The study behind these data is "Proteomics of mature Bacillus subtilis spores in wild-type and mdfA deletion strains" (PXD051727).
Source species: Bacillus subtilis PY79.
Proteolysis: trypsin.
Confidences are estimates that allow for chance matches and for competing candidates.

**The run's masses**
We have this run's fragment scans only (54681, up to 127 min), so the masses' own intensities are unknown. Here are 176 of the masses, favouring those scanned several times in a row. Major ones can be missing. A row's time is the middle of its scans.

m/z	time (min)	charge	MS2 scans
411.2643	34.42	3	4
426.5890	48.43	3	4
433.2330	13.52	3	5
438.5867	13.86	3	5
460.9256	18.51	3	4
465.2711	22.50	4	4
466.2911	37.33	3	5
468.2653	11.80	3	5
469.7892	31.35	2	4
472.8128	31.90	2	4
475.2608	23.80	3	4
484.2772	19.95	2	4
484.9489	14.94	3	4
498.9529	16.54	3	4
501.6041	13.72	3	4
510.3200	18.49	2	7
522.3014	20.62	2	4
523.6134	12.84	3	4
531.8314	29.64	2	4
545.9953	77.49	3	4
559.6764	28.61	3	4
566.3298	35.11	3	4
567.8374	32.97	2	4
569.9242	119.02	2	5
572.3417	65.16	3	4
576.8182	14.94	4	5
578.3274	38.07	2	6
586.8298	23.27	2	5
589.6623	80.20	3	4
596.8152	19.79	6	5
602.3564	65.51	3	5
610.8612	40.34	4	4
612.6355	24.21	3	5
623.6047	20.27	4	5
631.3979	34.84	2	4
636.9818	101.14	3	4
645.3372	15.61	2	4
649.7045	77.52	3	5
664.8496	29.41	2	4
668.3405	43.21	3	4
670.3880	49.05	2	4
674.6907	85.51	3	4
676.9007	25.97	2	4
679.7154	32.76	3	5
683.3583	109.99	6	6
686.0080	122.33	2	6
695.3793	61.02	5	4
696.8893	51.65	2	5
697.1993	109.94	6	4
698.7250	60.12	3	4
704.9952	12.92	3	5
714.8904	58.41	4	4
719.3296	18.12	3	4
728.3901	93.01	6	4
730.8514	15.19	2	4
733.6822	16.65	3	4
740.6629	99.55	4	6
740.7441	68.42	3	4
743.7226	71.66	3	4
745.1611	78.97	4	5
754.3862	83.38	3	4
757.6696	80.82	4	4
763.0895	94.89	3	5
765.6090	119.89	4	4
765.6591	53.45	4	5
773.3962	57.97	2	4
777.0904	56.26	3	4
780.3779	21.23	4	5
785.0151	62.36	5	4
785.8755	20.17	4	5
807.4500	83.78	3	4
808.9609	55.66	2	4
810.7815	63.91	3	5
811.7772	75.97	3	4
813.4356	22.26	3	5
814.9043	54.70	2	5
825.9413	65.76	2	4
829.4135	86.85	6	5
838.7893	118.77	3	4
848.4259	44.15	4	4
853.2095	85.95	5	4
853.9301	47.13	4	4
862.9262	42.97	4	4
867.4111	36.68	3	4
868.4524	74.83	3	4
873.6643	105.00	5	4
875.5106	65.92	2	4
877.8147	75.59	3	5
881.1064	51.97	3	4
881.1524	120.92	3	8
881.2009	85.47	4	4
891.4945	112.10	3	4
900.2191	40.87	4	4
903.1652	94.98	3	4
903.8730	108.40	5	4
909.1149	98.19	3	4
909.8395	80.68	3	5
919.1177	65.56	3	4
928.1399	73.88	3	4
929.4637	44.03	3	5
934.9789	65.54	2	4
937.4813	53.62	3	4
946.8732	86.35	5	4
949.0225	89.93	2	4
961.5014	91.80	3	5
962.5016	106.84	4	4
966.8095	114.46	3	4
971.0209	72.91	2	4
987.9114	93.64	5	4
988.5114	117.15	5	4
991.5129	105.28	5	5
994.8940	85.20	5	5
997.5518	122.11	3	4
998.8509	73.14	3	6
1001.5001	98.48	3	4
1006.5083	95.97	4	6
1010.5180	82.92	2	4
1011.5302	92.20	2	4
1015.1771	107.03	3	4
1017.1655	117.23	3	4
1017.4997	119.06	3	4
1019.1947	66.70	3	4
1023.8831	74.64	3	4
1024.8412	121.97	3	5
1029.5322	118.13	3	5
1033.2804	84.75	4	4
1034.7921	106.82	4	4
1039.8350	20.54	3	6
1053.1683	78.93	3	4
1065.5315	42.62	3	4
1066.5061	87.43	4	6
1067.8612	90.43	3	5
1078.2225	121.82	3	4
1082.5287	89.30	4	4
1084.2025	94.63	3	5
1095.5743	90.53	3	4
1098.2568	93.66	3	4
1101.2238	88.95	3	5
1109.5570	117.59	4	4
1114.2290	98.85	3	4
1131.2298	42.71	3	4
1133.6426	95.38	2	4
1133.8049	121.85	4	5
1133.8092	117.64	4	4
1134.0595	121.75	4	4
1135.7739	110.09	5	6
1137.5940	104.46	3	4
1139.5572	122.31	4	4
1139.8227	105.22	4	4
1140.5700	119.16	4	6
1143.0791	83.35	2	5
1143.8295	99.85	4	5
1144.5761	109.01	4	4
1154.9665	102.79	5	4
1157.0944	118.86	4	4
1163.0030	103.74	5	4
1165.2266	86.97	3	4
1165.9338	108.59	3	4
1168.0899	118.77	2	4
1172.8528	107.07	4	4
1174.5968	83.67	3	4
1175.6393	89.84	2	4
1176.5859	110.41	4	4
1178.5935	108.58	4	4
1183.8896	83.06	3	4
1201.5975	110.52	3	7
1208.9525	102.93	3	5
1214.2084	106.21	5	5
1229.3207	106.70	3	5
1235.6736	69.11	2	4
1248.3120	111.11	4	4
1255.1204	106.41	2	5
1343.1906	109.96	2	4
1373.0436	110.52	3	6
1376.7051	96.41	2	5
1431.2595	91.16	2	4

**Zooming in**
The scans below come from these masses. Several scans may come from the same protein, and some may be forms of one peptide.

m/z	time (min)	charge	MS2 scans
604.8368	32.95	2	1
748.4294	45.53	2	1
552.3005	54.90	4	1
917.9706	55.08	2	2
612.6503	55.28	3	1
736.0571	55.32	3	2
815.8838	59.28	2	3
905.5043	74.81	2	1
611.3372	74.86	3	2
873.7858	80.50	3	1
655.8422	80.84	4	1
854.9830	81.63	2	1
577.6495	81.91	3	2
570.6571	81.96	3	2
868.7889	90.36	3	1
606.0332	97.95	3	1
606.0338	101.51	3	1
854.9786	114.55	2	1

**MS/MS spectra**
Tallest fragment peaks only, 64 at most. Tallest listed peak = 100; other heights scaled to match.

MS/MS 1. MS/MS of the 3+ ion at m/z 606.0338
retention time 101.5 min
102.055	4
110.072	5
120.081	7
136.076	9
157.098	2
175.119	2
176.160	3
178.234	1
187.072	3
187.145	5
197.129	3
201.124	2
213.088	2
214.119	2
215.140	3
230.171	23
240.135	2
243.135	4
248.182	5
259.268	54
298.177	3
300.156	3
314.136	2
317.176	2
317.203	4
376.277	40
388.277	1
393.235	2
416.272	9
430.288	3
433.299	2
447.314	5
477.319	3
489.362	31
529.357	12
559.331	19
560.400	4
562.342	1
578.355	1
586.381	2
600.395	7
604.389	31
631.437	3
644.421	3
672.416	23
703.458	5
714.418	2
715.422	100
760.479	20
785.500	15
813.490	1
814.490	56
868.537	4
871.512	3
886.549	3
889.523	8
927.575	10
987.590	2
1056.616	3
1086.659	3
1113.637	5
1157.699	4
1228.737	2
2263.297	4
Top hit: [TMT6plex]-SVIADVLEGVN[Deamidated]LK[TMT6plex]
Assignment confidence: very high, 99%
Close rivals: none found
From: Lipoate-protein ligase LplJ (lplJ, O07608)
Assignments:
102.055,imm E
157.098,int(GV)
187.072,int(AD)
215.140,int(LE-CO)
230.171,tag ion
243.135,int(LE)
300.156,int(IAD)
317.203,b1+
376.277,y1+
388.277,a2+
416.272,b2+
489.362,y2+
529.357,b3+
586.381,y3-H2O+
600.395,b4+
604.389,y3+
703.458,y4+
715.422,b5+
760.479,y5+
814.490,b6+
871.512,y6-H2O+
889.523,y6+
927.575,b7+
1056.616,b8+
1113.637,b9+

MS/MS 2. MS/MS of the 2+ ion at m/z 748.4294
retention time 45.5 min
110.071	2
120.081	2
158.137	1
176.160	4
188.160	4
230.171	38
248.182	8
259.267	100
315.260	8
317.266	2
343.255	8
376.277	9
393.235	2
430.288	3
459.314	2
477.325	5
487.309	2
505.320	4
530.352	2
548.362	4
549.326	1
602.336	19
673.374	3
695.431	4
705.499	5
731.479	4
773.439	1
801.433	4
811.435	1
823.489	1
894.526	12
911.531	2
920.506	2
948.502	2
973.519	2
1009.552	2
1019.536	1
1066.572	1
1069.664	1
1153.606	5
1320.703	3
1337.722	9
Top hit: [TMT6plex]-ISGN[Deamidated]AQFATK[TMT6plex]
Assignment confidence: very high, 99%
Close rivals: none found
From: Lipoate-protein ligase LplJ (lplJ, O07608)
Assignments:
120.081,imm F
230.171,tag ion
315.260,a1+
343.255,b1+
376.277,y1+
430.288,b2+
459.314,a3+
477.325,y2+
487.309,b3+
530.352,y3-H2O+
548.362,y3+
602.336,b4+
673.374,b5+
695.431,y4+
773.439,a6+
801.433,b6+
823.489,y5+
894.526,y6+
920.506,a7+
948.502,b7+
1009.552,y7+
1019.536,b8+
1066.572,y8+
1153.606,y9+

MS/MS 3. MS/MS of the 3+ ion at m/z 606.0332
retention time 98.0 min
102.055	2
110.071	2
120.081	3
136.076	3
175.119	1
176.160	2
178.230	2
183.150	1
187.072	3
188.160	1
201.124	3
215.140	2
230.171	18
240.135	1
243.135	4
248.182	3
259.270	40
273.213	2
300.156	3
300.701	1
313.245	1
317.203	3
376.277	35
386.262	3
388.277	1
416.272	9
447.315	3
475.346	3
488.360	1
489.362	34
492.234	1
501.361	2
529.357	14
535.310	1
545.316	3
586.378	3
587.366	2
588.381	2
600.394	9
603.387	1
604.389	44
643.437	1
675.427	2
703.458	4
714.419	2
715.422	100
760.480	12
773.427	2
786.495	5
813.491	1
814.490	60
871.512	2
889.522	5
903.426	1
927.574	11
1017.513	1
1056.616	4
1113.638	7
The same precursor as scan 1, but 4 min earlier. The peaks in common include scan 1's b8+, b9+, y1+, y2+, y3+, y4+, y5+ and y6+.
Top hit: [TMT6plex]-SVIADVLEGVN[Deamidated]LK[TMT6plex]
Assignment confidence: very high, 99%
Close rivals: none found
From: Lipoate-protein ligase LplJ (lplJ, O07608)
Assignments:
102.055,imm E
187.072,int(AD)
215.140,int(LE-CO)
230.171,tag ion
243.135,int(LE)
300.156,int(IAD)
317.203,b1+
376.277,y1+
388.277,a2+
416.272,b2+
489.362,y2+
501.361,a3+
529.357,b3+
586.378,y3-H2O+
587.366,y3-NH3+
600.394,b4+
604.389,y3+
703.458,y4+
715.422,b5+
760.480,y5+
786.495,a6+
814.490,b6+
871.512,y6-H2O+
889.522,y6+
927.574,b7+
1056.616,b8+
1113.638,b9+

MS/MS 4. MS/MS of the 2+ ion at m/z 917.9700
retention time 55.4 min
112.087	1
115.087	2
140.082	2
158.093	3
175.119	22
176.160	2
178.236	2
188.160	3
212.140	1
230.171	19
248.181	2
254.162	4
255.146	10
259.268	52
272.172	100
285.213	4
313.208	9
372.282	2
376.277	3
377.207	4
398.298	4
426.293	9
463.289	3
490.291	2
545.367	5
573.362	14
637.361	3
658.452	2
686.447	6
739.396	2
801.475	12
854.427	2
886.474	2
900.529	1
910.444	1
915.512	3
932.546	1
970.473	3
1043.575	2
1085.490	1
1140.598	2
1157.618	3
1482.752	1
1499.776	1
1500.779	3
Top hit: [TMT6plex]-M[Oxidation]LFIDNQNINDPR
Assignment confidence: very high, 99%
Close rivals: none found
From: Lipoate-protein ligase LplJ (lplJ, O07608)
Assignments:
112.087,imm R-NH3
158.093,y1-NH3+
175.119,y1+
230.171,tag ion
254.162,y2-H2O+
255.146,y2-NH3+
272.172,y2+
377.207,b1+
426.293,b2-CH4SO+
490.291,b2+
573.362,b3-CH4SO+
637.361,b3+
686.447,b4-CH4SO+
801.475,b5-CH4SO+
915.512,b6-CH4SO+
970.473,y8+
1043.575,b7-CH4SO+
1085.490,y9+
1157.618,b8-CH4SO+
1499.776,b11-CH4SO+

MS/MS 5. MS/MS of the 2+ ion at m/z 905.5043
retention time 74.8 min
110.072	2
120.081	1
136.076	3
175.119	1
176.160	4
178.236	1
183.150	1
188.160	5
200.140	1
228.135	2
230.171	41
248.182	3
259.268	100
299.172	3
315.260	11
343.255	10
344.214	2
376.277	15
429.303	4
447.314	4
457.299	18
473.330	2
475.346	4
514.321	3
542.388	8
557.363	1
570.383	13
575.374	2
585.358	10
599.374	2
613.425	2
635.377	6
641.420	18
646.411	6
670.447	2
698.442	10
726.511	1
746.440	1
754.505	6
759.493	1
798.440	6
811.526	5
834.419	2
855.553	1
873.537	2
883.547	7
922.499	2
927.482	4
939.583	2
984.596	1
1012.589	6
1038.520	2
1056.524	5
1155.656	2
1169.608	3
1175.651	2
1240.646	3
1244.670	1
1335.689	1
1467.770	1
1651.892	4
Top hit: [TMT6plex]-INLAIEEYC[Carbamidomethyl]VK[TMT6plex]
Assignment confidence: high, 90%
Close rivals: none found
From: Lipoate-protein ligase LplJ (lplJ, O07608)
Assignments:
136.076,imm Y
230.171,tag ion
299.172,int(NLA)
315.260,a1+
343.255,b1+
376.277,y1+
429.303,a2+
457.299,b2+
475.346,y2+
542.388,a3+
570.383,b3+
613.425,a4+
635.377,y3+
641.420,b4+
726.511,a5+
754.505,b5+
798.440,y4+
855.553,a6+
883.547,b6+
927.482,y5+
984.596,a7+
1012.589,b7+
1038.520,y6-H2O+
1056.524,y6+
1169.608,y7+
1175.651,b8+
1240.646,y8+
1335.689,b9+
1467.770,y10+

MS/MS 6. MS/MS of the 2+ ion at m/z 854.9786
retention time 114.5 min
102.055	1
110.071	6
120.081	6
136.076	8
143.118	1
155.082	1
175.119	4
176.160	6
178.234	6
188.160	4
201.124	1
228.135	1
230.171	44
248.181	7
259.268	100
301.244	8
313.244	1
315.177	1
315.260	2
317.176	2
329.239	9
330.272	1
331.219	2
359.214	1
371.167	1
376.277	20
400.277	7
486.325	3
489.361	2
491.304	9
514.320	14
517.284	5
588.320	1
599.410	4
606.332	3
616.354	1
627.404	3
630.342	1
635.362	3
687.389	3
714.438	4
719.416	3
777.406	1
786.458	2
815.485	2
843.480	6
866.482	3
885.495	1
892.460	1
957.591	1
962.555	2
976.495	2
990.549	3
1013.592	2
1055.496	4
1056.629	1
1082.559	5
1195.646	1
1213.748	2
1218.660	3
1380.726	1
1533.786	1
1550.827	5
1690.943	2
Top hit: [TMT6plex]-VANISEFLDDK[TMT6plex]
Assignment confidence: very high, 99%
Close rivals: none found
From: Lipoate-protein ligase LplJ (lplJ, O07608)
Assignments:
102.055,imm E
120.081,imm F
230.171,tag ion
301.244,a1+
329.239,b1+
376.277,y1+
400.277,b2+
486.325,a3+
491.304,y2+
514.320,b3+
588.320,y3-H2O+
599.410,a4+
606.332,y3+
627.404,b4+
714.438,b5+
719.416,y4+
815.485,a6+
843.480,b6+
866.482,y5+
962.555,a7+
990.549,b7+
1082.559,y7+
1195.646,y8+
1218.660,b9+
1380.726,y10+

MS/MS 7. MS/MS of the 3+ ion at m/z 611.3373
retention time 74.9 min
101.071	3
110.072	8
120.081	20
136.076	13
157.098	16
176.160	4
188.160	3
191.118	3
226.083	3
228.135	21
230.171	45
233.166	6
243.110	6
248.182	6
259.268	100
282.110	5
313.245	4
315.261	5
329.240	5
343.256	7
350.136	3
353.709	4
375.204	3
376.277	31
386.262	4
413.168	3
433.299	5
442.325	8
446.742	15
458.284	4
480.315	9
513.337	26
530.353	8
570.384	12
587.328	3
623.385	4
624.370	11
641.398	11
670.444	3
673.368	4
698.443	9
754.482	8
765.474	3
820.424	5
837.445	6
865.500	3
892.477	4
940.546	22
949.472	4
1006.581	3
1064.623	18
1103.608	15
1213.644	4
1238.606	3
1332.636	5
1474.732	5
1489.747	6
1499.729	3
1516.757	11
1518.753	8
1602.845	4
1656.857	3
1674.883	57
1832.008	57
Top hit: no confident match

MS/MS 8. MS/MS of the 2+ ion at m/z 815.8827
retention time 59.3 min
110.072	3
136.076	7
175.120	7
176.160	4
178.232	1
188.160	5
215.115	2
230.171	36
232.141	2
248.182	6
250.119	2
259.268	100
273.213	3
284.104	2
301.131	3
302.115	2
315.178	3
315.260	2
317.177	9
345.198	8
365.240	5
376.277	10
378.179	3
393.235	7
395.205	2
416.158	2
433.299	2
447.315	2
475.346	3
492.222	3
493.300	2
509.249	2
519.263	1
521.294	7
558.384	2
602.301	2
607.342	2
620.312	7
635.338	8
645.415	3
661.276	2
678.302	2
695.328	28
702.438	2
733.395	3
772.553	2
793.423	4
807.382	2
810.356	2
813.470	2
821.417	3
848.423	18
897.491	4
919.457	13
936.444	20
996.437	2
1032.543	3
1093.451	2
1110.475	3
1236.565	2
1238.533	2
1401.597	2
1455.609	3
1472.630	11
Top hit: [TMT6plex]-YQNWDWNYGR
Assignment confidence: very high, 99%
Close rivals: none found
From: Lipoate-protein ligase LplJ (lplJ, O07608)
Assignments:
136.076,imm Y
175.120,y1+
215.115,y2-NH3+
230.171,tag ion
232.141,y2+
365.240,a1+
378.179,y3-NH3+
393.235,b1+
395.205,y3+
416.158,int(NWD)
492.222,y4-NH3+
493.300,a2+
509.249,y4+
521.294,b2+
607.342,a3+
635.338,b3+
678.302,y5-NH3+
695.328,y5+
793.423,a4+
810.356,y6+
821.417,b4+
936.444,b5+
996.437,y7+
1093.451,y8-NH3+
1110.475,y8+
1236.565,b7+
1238.533,y9+

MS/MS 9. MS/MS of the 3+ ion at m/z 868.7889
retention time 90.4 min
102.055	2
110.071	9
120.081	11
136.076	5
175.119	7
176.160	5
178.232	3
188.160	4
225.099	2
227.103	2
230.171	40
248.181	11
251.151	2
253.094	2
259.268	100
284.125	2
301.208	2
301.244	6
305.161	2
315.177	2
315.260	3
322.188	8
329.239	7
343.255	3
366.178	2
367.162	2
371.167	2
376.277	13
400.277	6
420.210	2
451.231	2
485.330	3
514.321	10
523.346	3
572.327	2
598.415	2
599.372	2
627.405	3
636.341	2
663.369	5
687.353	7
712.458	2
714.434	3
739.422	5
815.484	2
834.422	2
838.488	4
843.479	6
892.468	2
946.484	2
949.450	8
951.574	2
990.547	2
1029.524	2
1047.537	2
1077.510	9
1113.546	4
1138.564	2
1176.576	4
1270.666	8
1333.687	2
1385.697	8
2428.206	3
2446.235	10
Top hit: [TMT6plex]-VANISEFLDDK[TMT6plex]MTTEEFR via the M+1 peak
Assignment confidence: very high, 99%
Close rivals: none found
From: Lipoate-protein ligase LplJ (lplJ, O07608)
Assignments:
102.055,imm E
120.081,imm F
175.119,y1+
230.171,tag ion
301.244,a1+
305.161,y2-NH3+
322.188,y2+
329.239,b1+
400.277,b2+
451.231,y3+
514.321,b3+
627.405,b4+
714.434,b5+
815.484,a6+
843.479,b6+
990.547,b7+
1270.666,y8+
1333.687,b10+
1385.697,y9+

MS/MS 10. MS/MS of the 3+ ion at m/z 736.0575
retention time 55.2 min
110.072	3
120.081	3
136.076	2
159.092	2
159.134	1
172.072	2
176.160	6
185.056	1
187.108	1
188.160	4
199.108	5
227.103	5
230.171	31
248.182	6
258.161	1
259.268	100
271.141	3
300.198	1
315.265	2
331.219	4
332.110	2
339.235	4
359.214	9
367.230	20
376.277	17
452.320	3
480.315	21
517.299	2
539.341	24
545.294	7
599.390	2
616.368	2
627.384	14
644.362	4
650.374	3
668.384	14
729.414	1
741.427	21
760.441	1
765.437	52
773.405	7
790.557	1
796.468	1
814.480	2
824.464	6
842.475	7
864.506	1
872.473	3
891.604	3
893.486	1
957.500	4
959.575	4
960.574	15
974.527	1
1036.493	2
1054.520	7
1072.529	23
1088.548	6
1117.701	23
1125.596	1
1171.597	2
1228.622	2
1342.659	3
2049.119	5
Top hit: [TMT6plex]-HIFNTN[Deamidated]DVGNVPEYK[TMT6plex]
Assignment confidence: very high, 99%
Close rivals: none found
From: Lipoate-protein ligase LplJ (lplJ, O07608)
Assignments:
110.072,imm H
120.081,imm F
136.076,imm Y
172.072,int(GN)
199.108,int(PE-CO)
227.103,int(PE)
230.171,tag ion
271.141,int(VGN)
332.110,int(TN[Deamidated]D)
339.235,a1+
367.230,b1+
376.277,y1+
452.320,a2+
480.315,b2+
539.341,y2+
599.390,a3+
627.384,b3+
650.374,y3-H2O+
668.384,y3+
741.427,b4+
765.437,y4+
814.480,a5+
824.464,b5-H2O+
842.475,b5+
864.506,y5+
957.500,b6+
1054.520,b7-H2O+
1072.529,b7+
1171.597,b8+
1228.622,b9+
1342.659,b10+

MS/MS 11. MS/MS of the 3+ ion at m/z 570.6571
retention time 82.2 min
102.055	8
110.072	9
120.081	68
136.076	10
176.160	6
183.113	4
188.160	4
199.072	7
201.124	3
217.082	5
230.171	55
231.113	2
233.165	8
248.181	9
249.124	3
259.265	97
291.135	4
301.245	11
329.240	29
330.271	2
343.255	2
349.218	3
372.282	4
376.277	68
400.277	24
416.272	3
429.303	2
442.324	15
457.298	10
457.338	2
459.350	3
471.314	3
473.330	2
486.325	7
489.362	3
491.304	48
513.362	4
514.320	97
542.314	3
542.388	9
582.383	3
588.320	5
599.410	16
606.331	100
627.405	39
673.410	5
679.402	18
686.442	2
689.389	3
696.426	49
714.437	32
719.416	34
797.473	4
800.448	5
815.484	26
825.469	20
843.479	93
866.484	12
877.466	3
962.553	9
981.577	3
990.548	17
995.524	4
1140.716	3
Top hit: [TMT6plex]-VANISEFLDDK[TMT6plex] via the M+1 peak
Assignment confidence: very high, 99%
Close rivals: none found
From: Lipoate-protein ligase LplJ (lplJ, O07608)
Assignments:
102.055,imm E
120.081,imm F
183.113,int(IS-H2O)
199.072,int(SE-H2O)
201.124,int(IS)
217.082,int(SE)
230.171,tag ion
301.245,a1+
329.240,b1+
372.282,a2+
376.277,y1+
400.277,b2+
486.325,a3+
491.304,y2+
514.320,b3+
588.320,y3-H2O+
599.410,a4+
606.331,y3+
627.405,b4+
686.442,a5+
696.426,b5-H2O+
714.437,b5+
719.416,y4+
815.484,a6+
825.469,b6-H2O+
843.479,b6+
866.484,y5+
962.553,a7+
990.548,b7+
995.524,y6+

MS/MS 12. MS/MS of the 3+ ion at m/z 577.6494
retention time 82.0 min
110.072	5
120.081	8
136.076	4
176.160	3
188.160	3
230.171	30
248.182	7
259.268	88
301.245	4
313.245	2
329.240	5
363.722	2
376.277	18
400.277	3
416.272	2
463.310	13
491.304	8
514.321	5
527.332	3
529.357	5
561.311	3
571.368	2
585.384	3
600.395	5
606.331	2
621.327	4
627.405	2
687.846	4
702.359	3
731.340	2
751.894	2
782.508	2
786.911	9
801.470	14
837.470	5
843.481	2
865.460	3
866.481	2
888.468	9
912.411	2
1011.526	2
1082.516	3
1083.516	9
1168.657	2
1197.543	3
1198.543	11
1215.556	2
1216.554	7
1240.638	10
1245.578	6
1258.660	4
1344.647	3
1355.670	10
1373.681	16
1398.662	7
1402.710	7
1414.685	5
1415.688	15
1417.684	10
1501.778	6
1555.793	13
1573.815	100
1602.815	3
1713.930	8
Against scan 6, this peptide measures about 21.98 Da heavier. Shared peaks include scan 6's b1+, b2+, b3+, b4+, y1+, y2+, y3+ and y5+. Moved by the same mass: that scan's b6+ to 865.460, b9+ to 1240.638, y10+ to 1402.710.
Top hit: [TMT6plex]-VANISEFLDDK[TMT6plex], carrying a sodium ion in place of a proton (+21.982 Da) at an undetermined site
Assignment confidence: high, 90%
Close rivals: none found
From: Lipoate-protein ligase LplJ (lplJ, O07608)
Assignments:
120.081,imm F
230.171,tag ion
301.245,a1+
329.240,b1+
376.277,y1+
400.277,b2+
491.304,y2+
514.321,b3+
606.331,y3+
627.405,b4+
837.470,a6+
865.460,b6+
866.481,y5+
1240.638,b9+
1355.670,b10+
1402.710,y10+

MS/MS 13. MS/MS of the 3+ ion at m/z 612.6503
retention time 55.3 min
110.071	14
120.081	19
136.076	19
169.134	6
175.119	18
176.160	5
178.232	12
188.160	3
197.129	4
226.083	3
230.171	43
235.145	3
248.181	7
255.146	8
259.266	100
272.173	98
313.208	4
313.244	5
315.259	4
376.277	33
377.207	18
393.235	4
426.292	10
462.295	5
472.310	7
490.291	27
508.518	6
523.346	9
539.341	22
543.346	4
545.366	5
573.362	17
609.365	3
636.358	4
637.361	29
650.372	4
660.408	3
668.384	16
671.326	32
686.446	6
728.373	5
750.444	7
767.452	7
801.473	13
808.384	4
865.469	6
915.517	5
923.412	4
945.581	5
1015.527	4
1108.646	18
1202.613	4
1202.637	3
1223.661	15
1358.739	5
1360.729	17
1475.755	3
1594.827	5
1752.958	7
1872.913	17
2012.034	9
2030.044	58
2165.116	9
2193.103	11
Top hit: [TMT6plex]-M[Oxidation]LFIDNQNINDPR via the M+1 peak
Assignment confidence: very high, 99%
Close rivals: none found
From: Lipoate-protein ligase LplJ (lplJ, O07608)
Assignments:
120.081,imm F
175.119,y1+
230.171,tag ion
255.146,y2-NH3+
272.173,y2+
377.207,b1+
426.292,b2-CH4SO+
462.295,a2+
490.291,b2+
573.362,b3-CH4SO+
609.365,a3+
637.361,b3+
686.446,b4-CH4SO+
728.373,y6+
750.444,b4+
801.473,b5-CH4SO+
865.469,b5+
915.517,b6-CH4SO+

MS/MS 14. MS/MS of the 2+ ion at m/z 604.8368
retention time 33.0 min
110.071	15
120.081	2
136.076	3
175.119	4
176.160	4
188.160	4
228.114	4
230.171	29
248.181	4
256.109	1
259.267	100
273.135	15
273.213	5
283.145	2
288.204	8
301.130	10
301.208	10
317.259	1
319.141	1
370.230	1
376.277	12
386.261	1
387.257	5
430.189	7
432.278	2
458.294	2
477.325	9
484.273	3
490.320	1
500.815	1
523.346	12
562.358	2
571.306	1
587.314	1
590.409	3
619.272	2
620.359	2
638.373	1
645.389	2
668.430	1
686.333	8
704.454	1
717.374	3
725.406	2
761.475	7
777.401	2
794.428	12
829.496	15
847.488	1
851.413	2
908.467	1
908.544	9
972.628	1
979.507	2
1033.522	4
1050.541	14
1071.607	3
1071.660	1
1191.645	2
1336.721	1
Top hit: HYFGNITK[TMT6plex]
Assignment confidence: very high, 99%
Close rivals: none found
From: Lipoate-protein ligase LplJ (lplJ, O07608)
Assignments:
110.071,imm H
120.081,imm F
136.076,imm Y
230.171,tag ion
273.135,a2+
301.130,b2+
319.141,int(FGN)
376.277,y1+
430.189,b3-H2O+
477.325,y2+
590.409,y3+
704.454,y4+
761.475,y5+
908.544,y6+
1071.607,y7+

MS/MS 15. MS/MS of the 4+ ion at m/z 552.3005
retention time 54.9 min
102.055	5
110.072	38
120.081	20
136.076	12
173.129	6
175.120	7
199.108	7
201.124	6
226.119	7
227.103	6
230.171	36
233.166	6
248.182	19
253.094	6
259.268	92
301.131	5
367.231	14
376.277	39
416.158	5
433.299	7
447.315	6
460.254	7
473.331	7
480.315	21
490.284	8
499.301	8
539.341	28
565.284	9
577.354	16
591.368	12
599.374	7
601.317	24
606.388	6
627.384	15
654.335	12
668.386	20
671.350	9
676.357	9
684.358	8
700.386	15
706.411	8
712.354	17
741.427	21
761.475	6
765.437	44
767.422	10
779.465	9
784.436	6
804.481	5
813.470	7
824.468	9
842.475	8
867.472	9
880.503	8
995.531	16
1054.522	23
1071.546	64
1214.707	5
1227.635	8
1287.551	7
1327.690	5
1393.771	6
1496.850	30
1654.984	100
Top hit: [TMT6plex]-HIFNTNDVGNVPEYK[TMT6plex] via the M+1 peak
Assignment confidence: very high, 99%
Close rivals: none found
From: Lipoate-protein ligase LplJ (lplJ, O07608)
Assignments:
102.055,imm E
110.072,imm H
120.081,imm F
136.076,imm Y
199.108,int(PE-CO)
227.103,int(PE)
230.171,tag ion
367.231,b1+
376.277,y1+
480.315,b2+
539.341,y2+
627.384,b3+
668.386,y3+
671.350,b10++
741.427,b4+
765.437,y4+
824.468,b5-H2O+
842.475,b5+
1054.522,b7-NH3+
1071.546,b7+
1227.635,b9+

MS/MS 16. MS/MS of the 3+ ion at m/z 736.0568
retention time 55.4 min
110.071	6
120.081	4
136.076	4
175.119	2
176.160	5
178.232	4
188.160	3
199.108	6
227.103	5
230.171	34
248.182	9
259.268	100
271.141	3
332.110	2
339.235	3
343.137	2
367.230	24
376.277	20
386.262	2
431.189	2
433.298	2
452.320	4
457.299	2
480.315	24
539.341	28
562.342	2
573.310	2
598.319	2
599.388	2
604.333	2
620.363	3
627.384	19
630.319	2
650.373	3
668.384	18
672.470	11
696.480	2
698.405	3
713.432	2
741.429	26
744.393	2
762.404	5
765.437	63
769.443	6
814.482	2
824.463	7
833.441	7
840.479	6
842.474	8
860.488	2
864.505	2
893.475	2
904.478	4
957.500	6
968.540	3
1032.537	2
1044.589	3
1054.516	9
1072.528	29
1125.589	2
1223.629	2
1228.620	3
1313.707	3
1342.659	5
The same precursor as scan 10 and at about the same time. Recurring here: that scan's b7+, b9+, b10+, y1+, y2+, y3+, y4+ and y5+.
Top hit: [TMT6plex]-HIFNTN[Deamidated]DVGNVPEYK[TMT6plex]
Assignment confidence: very high, 99%
Close rivals: none found
From: Lipoate-protein ligase LplJ (lplJ, O07608)
Assignments:
110.071,imm H
120.081,imm F
136.076,imm Y
199.108,int(PE-CO)
227.103,int(PE)
230.171,tag ion
271.141,int(VGN)
332.110,int(TN[Deamidated]D)
339.235,a1+
367.230,b1+
376.277,y1+
452.320,a2+
480.315,b2+
539.341,y2+
599.388,a3+
627.384,b3+
650.373,y3-H2O+
668.384,y3+
713.432,a4+
741.429,b4+
765.437,y4+
814.482,a5+
824.463,b5-H2O+
842.474,b5+
864.505,y5+
957.500,b6+
1054.516,b7-H2O+
1072.528,b7+
1228.620,b9+
1342.659,b10+

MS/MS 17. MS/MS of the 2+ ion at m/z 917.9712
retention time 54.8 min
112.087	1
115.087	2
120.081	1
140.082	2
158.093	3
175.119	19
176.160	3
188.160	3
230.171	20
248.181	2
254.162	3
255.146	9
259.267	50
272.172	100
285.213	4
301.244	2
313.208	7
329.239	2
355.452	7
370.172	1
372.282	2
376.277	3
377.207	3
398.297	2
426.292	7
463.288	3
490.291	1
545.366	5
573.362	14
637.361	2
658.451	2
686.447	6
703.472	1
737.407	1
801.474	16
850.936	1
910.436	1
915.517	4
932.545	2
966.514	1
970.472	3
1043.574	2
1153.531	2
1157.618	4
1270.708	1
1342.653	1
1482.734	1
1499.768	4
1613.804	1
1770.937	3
The same precursor as scan 4. The peaks in common include that scan's b1+, b2+, b3+, y1+, y2+ and y8+.
Top hit: [TMT6plex]-M[Oxidation]LFIDNQNINDPR
Assignment confidence: very high, 99%
Close rivals: none found
From: Lipoate-protein ligase LplJ (lplJ, O07608)
Assignments:
112.087,imm R-NH3
120.081,imm F
158.093,y1-NH3+
175.119,y1+
230.171,tag ion
254.162,y2-H2O+
255.146,y2-NH3+
272.172,y2+
370.172,y3-NH3+
377.207,b1+
426.292,b2-CH4SO+
490.291,b2+
573.362,b3-CH4SO+
637.361,b3+
686.447,b4-CH4SO+
801.474,b5-CH4SO+
915.517,b6-CH4SO+
970.472,y8+
1043.574,b7-CH4SO+
1157.618,b8-CH4SO+
1270.708,b9-CH4SO+
1499.768,b11-CH4SO+

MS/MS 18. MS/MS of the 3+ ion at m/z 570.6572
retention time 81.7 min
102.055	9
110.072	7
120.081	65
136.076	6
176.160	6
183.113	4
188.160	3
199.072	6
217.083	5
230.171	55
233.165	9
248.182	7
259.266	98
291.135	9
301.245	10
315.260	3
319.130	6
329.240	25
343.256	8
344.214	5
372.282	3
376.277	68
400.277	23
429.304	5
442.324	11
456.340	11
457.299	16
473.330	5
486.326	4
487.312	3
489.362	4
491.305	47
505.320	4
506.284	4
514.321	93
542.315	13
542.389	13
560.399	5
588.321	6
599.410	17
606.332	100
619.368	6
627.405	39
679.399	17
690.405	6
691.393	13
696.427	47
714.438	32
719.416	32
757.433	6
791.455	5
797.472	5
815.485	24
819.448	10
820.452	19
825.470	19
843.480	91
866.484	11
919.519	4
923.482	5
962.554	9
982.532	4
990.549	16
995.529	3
Top hit: [TMT6plex]-VANISEFLDDK[TMT6plex] via the M+1 peak
Assignment confidence: very high, 99%
Close rivals: none found
From: Lipoate-protein ligase LplJ (lplJ, O07608)
Assignments:
102.055,imm E
120.081,imm F
199.072,int(SE-H2O)
217.083,int(SE)
230.171,tag ion
301.245,a1+
329.240,b1+
372.282,a2+
376.277,y1+
400.277,b2+
486.326,a3+
491.305,y2+
514.321,b3+
588.321,y3-H2O+
599.410,a4+
606.332,y3+
627.405,b4+
696.427,b5-H2O+
714.438,b5+
719.416,y4+
815.485,a6+
825.470,b6-H2O+
843.480,b6+
866.484,y5+
962.554,a7+
990.549,b7+
995.529,y6+

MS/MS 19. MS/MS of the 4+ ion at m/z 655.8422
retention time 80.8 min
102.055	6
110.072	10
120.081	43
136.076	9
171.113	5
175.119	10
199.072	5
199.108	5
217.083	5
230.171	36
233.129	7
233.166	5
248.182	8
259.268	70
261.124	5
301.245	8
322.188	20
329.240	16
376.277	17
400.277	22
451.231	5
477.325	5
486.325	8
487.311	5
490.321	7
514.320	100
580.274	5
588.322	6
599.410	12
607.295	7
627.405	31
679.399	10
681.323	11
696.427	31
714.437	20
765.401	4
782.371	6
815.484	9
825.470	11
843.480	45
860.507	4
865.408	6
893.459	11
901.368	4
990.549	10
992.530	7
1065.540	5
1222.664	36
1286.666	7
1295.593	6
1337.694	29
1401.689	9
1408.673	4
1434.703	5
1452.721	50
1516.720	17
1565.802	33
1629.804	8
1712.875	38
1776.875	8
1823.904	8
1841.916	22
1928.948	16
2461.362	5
Top hit: [TMT6plex]-VANISEFLDDK[TMT6plex]M[Oxidation]TTEEFR via the M+1 peak
Assignment confidence: very high, 99%
Close rivals: none found
From: Lipoate-protein ligase LplJ (lplJ, O07608)
Assignments:
102.055,imm E
120.081,imm F
175.119,y1+
199.072,int(SE-H2O)
217.083,int(SE)
230.171,tag ion
301.245,a1+
322.188,y2+
329.240,b1+
400.277,b2+
451.231,y3+
486.325,a3+
514.320,b3+
580.274,y4+
588.322,int(DDK[TMT6plex])
599.410,a4+
627.405,b4+
681.323,y5+
696.427,b5-H2O+
714.437,b5+
782.371,y6+
815.484,a6+
825.470,b6-H2O+
843.480,b6+
865.408,y7-CH4SO+
990.549,b7+
1222.664,y8-CH4SO+
1286.666,y8+
1337.694,y9-CH4SO+
1401.689,y9+
1452.721,y10-CH4SO+
1516.720,y10+
1565.802,y11-CH4SO+
1629.804,y11+
1712.875,y12-CH4SO+
1776.875,y12+
1841.916,y13-CH4SO+
1928.948,y14-CH4SO+

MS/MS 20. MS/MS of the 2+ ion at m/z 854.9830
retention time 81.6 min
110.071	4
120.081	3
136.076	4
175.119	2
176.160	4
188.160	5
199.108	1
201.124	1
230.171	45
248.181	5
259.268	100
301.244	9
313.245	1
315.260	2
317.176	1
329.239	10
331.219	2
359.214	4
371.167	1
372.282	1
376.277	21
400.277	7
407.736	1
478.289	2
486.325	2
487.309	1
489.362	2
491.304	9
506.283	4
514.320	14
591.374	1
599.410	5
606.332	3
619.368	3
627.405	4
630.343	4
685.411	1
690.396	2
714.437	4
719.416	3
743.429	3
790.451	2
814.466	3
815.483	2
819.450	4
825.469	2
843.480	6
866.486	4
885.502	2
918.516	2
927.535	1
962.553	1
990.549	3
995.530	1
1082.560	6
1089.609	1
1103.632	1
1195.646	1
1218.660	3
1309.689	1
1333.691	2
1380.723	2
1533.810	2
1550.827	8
The same precursor as scan 6, but 33 min earlier. Recurring here: that scan's y1+, y2+, y3+, y4+, y5+, y7+, y8+ and y10+.
Top hit: [TMT6plex]-VANISEFLDDK[TMT6plex]
Assignment confidence: very high, 99%
Close rivals: none found
From: Lipoate-protein ligase LplJ (lplJ, O07608)
Assignments:
120.081,imm F
230.171,tag ion
301.244,a1+
329.239,b1+
372.282,a2+
376.277,y1+
400.277,b2+
486.325,a3+
491.304,y2+
514.320,b3+
599.410,a4+
606.332,y3+
627.405,b4+
714.437,b5+
719.416,y4+
815.483,a6+
825.469,b6-H2O+
843.480,b6+
866.486,y5+
962.553,a7+
990.549,b7+
995.530,y6+
1082.560,y7+
1103.632,b8+
1195.646,y8+
1218.660,b9+
1309.689,y9+
1333.691,b10+
1380.723,y10+

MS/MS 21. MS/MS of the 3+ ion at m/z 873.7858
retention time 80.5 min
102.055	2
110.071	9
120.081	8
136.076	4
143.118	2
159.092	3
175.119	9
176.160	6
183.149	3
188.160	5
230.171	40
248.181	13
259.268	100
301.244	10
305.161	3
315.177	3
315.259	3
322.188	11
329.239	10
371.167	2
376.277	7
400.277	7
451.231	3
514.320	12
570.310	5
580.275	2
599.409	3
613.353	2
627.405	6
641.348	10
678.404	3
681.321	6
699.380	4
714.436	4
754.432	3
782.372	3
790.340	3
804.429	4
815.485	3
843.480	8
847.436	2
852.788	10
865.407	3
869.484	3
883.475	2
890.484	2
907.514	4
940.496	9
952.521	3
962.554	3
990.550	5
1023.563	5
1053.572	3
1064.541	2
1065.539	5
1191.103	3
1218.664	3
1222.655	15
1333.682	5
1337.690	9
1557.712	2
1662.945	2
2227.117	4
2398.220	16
Relative to scan 20, this peptide measures about 910.38 Da heavier. Shared peaks include scan 20's b2+, b3+, b4+, b5+, b6+, b7+, b9+ and b10+.
Top hit: [TMT6plex]-VANISEFLDDK[TMT6plex]M[Oxidation]TTEEFR
Assignment confidence: very high, 99%
Close rivals: none found
From: Lipoate-protein ligase LplJ (lplJ, O07608)
Assignments:
102.055,imm E
120.081,imm F
175.119,y1+
230.171,tag ion
301.244,a1+
305.161,y2-NH3+
322.188,y2+
329.239,b1+
400.277,b2+
451.231,y3+
514.320,b3+
580.275,y4+
599.409,a4+
627.405,b4+
681.321,y5+
714.436,b5+
782.372,y6+
815.485,a6+
843.480,b6+
865.407,y7-CH4SO+
962.554,a7+
990.550,b7+
1218.664,b9+
1333.682,b10+
1337.690,y9-CH4SO+
2227.117,y17-CH4SO+

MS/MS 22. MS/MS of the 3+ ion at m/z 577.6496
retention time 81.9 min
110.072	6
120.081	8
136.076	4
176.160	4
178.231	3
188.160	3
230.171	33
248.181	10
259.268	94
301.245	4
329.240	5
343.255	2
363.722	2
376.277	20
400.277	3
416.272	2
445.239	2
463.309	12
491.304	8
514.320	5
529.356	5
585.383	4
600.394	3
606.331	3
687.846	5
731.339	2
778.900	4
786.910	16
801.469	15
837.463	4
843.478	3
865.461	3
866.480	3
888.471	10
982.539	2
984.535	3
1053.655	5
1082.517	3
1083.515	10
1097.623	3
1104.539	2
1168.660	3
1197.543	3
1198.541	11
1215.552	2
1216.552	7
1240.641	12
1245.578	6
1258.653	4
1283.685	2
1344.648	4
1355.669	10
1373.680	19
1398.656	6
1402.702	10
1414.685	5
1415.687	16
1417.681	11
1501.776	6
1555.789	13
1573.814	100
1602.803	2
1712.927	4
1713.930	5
Same precursor as scan 12 and at about the same time. The peaks in common include scan 12's b6+, b9+, b10+, y1+, y2+, y3+, y5+ and y10+.
Top hit: [TMT6plex]-VANISEFLDDK[TMT6plex] with a sodium ion in place of a proton (+21.982 Da) (unlocalised)
Assignment confidence: high, 90%
Close rivals: none found
From: Lipoate-protein ligase LplJ (lplJ, O07608)
Assignments:
120.081,imm F
230.171,tag ion
301.245,a1+
329.240,b1+
376.277,y1+
400.277,b2+
491.304,y2+
514.320,b3+
606.331,y3+
837.463,a6+
865.461,b6+
866.480,y5+
1104.539,y7+
1240.641,b9+
1355.669,b10+
1402.702,y10+

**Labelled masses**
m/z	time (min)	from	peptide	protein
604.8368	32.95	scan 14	HYFGNITK[TMT6plex]	lplJ
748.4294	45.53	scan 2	[TMT6plex]-ISGN[Deamidated]AQFATK[TMT6plex]	lplJ
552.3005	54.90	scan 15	[TMT6plex]-HIFNTNDVGNVPEYK[TMT6plex] via the M+1 peak	lplJ
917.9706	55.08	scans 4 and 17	[TMT6plex]-M[Oxidation]LFIDNQNINDPR	lplJ
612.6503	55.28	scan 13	[TMT6plex]-M[Oxidation]LFIDNQNINDPR via the M+1 peak	lplJ
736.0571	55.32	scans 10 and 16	[TMT6plex]-HIFNTN[Deamidated]DVGNVPEYK[TMT6plex]	lplJ
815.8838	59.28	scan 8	[TMT6plex]-YQNWDWNYGR	lplJ
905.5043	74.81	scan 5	[TMT6plex]-INLAIEEYC[Carbamidomethyl]VK[TMT6plex]	lplJ
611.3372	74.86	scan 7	unlabelled	-
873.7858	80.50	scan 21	[TMT6plex]-VANISEFLDDK[TMT6plex]M[Oxidation]TTEEFR	lplJ
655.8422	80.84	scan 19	[TMT6plex]-VANISEFLDDK[TMT6plex]M[Oxidation]TTEEFR via the M+1 peak	lplJ
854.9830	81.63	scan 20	[TMT6plex]-VANISEFLDDK[TMT6plex]	lplJ
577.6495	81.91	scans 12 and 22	[TMT6plex]-VANISEFLDDK[TMT6plex] with a sodium ion in place of a proton (+21.982 Da) (unlocalised)	lplJ
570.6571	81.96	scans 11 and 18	[TMT6plex]-VANISEFLDDK[TMT6plex] via the M+1 peak	lplJ
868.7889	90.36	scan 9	[TMT6plex]-VANISEFLDDK[TMT6plex]MTTEEFR via the M+1 peak	lplJ
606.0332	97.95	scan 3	[TMT6plex]-SVIADVLEGVN[Deamidated]LK[TMT6plex]	lplJ
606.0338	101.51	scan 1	[TMT6plex]-SVIADVLEGVN[Deamidated]LK[TMT6plex]	lplJ
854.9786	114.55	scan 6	[TMT6plex]-VANISEFLDDK[TMT6plex]	lplJ

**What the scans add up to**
- Scans 1, 2, 3, 4, 5, 6, 8, 9, 10, 11, 12, 13, 14, 15, 16, 17, 18, 19, 20, 21 and 22: 9 peptides of Lipoate-protein ligase LplJ (lplJ, O07608). These scans cover residues 1-24, 132-141, 182-199, 205-219, 236-245 and 303-323 of its 331 residues.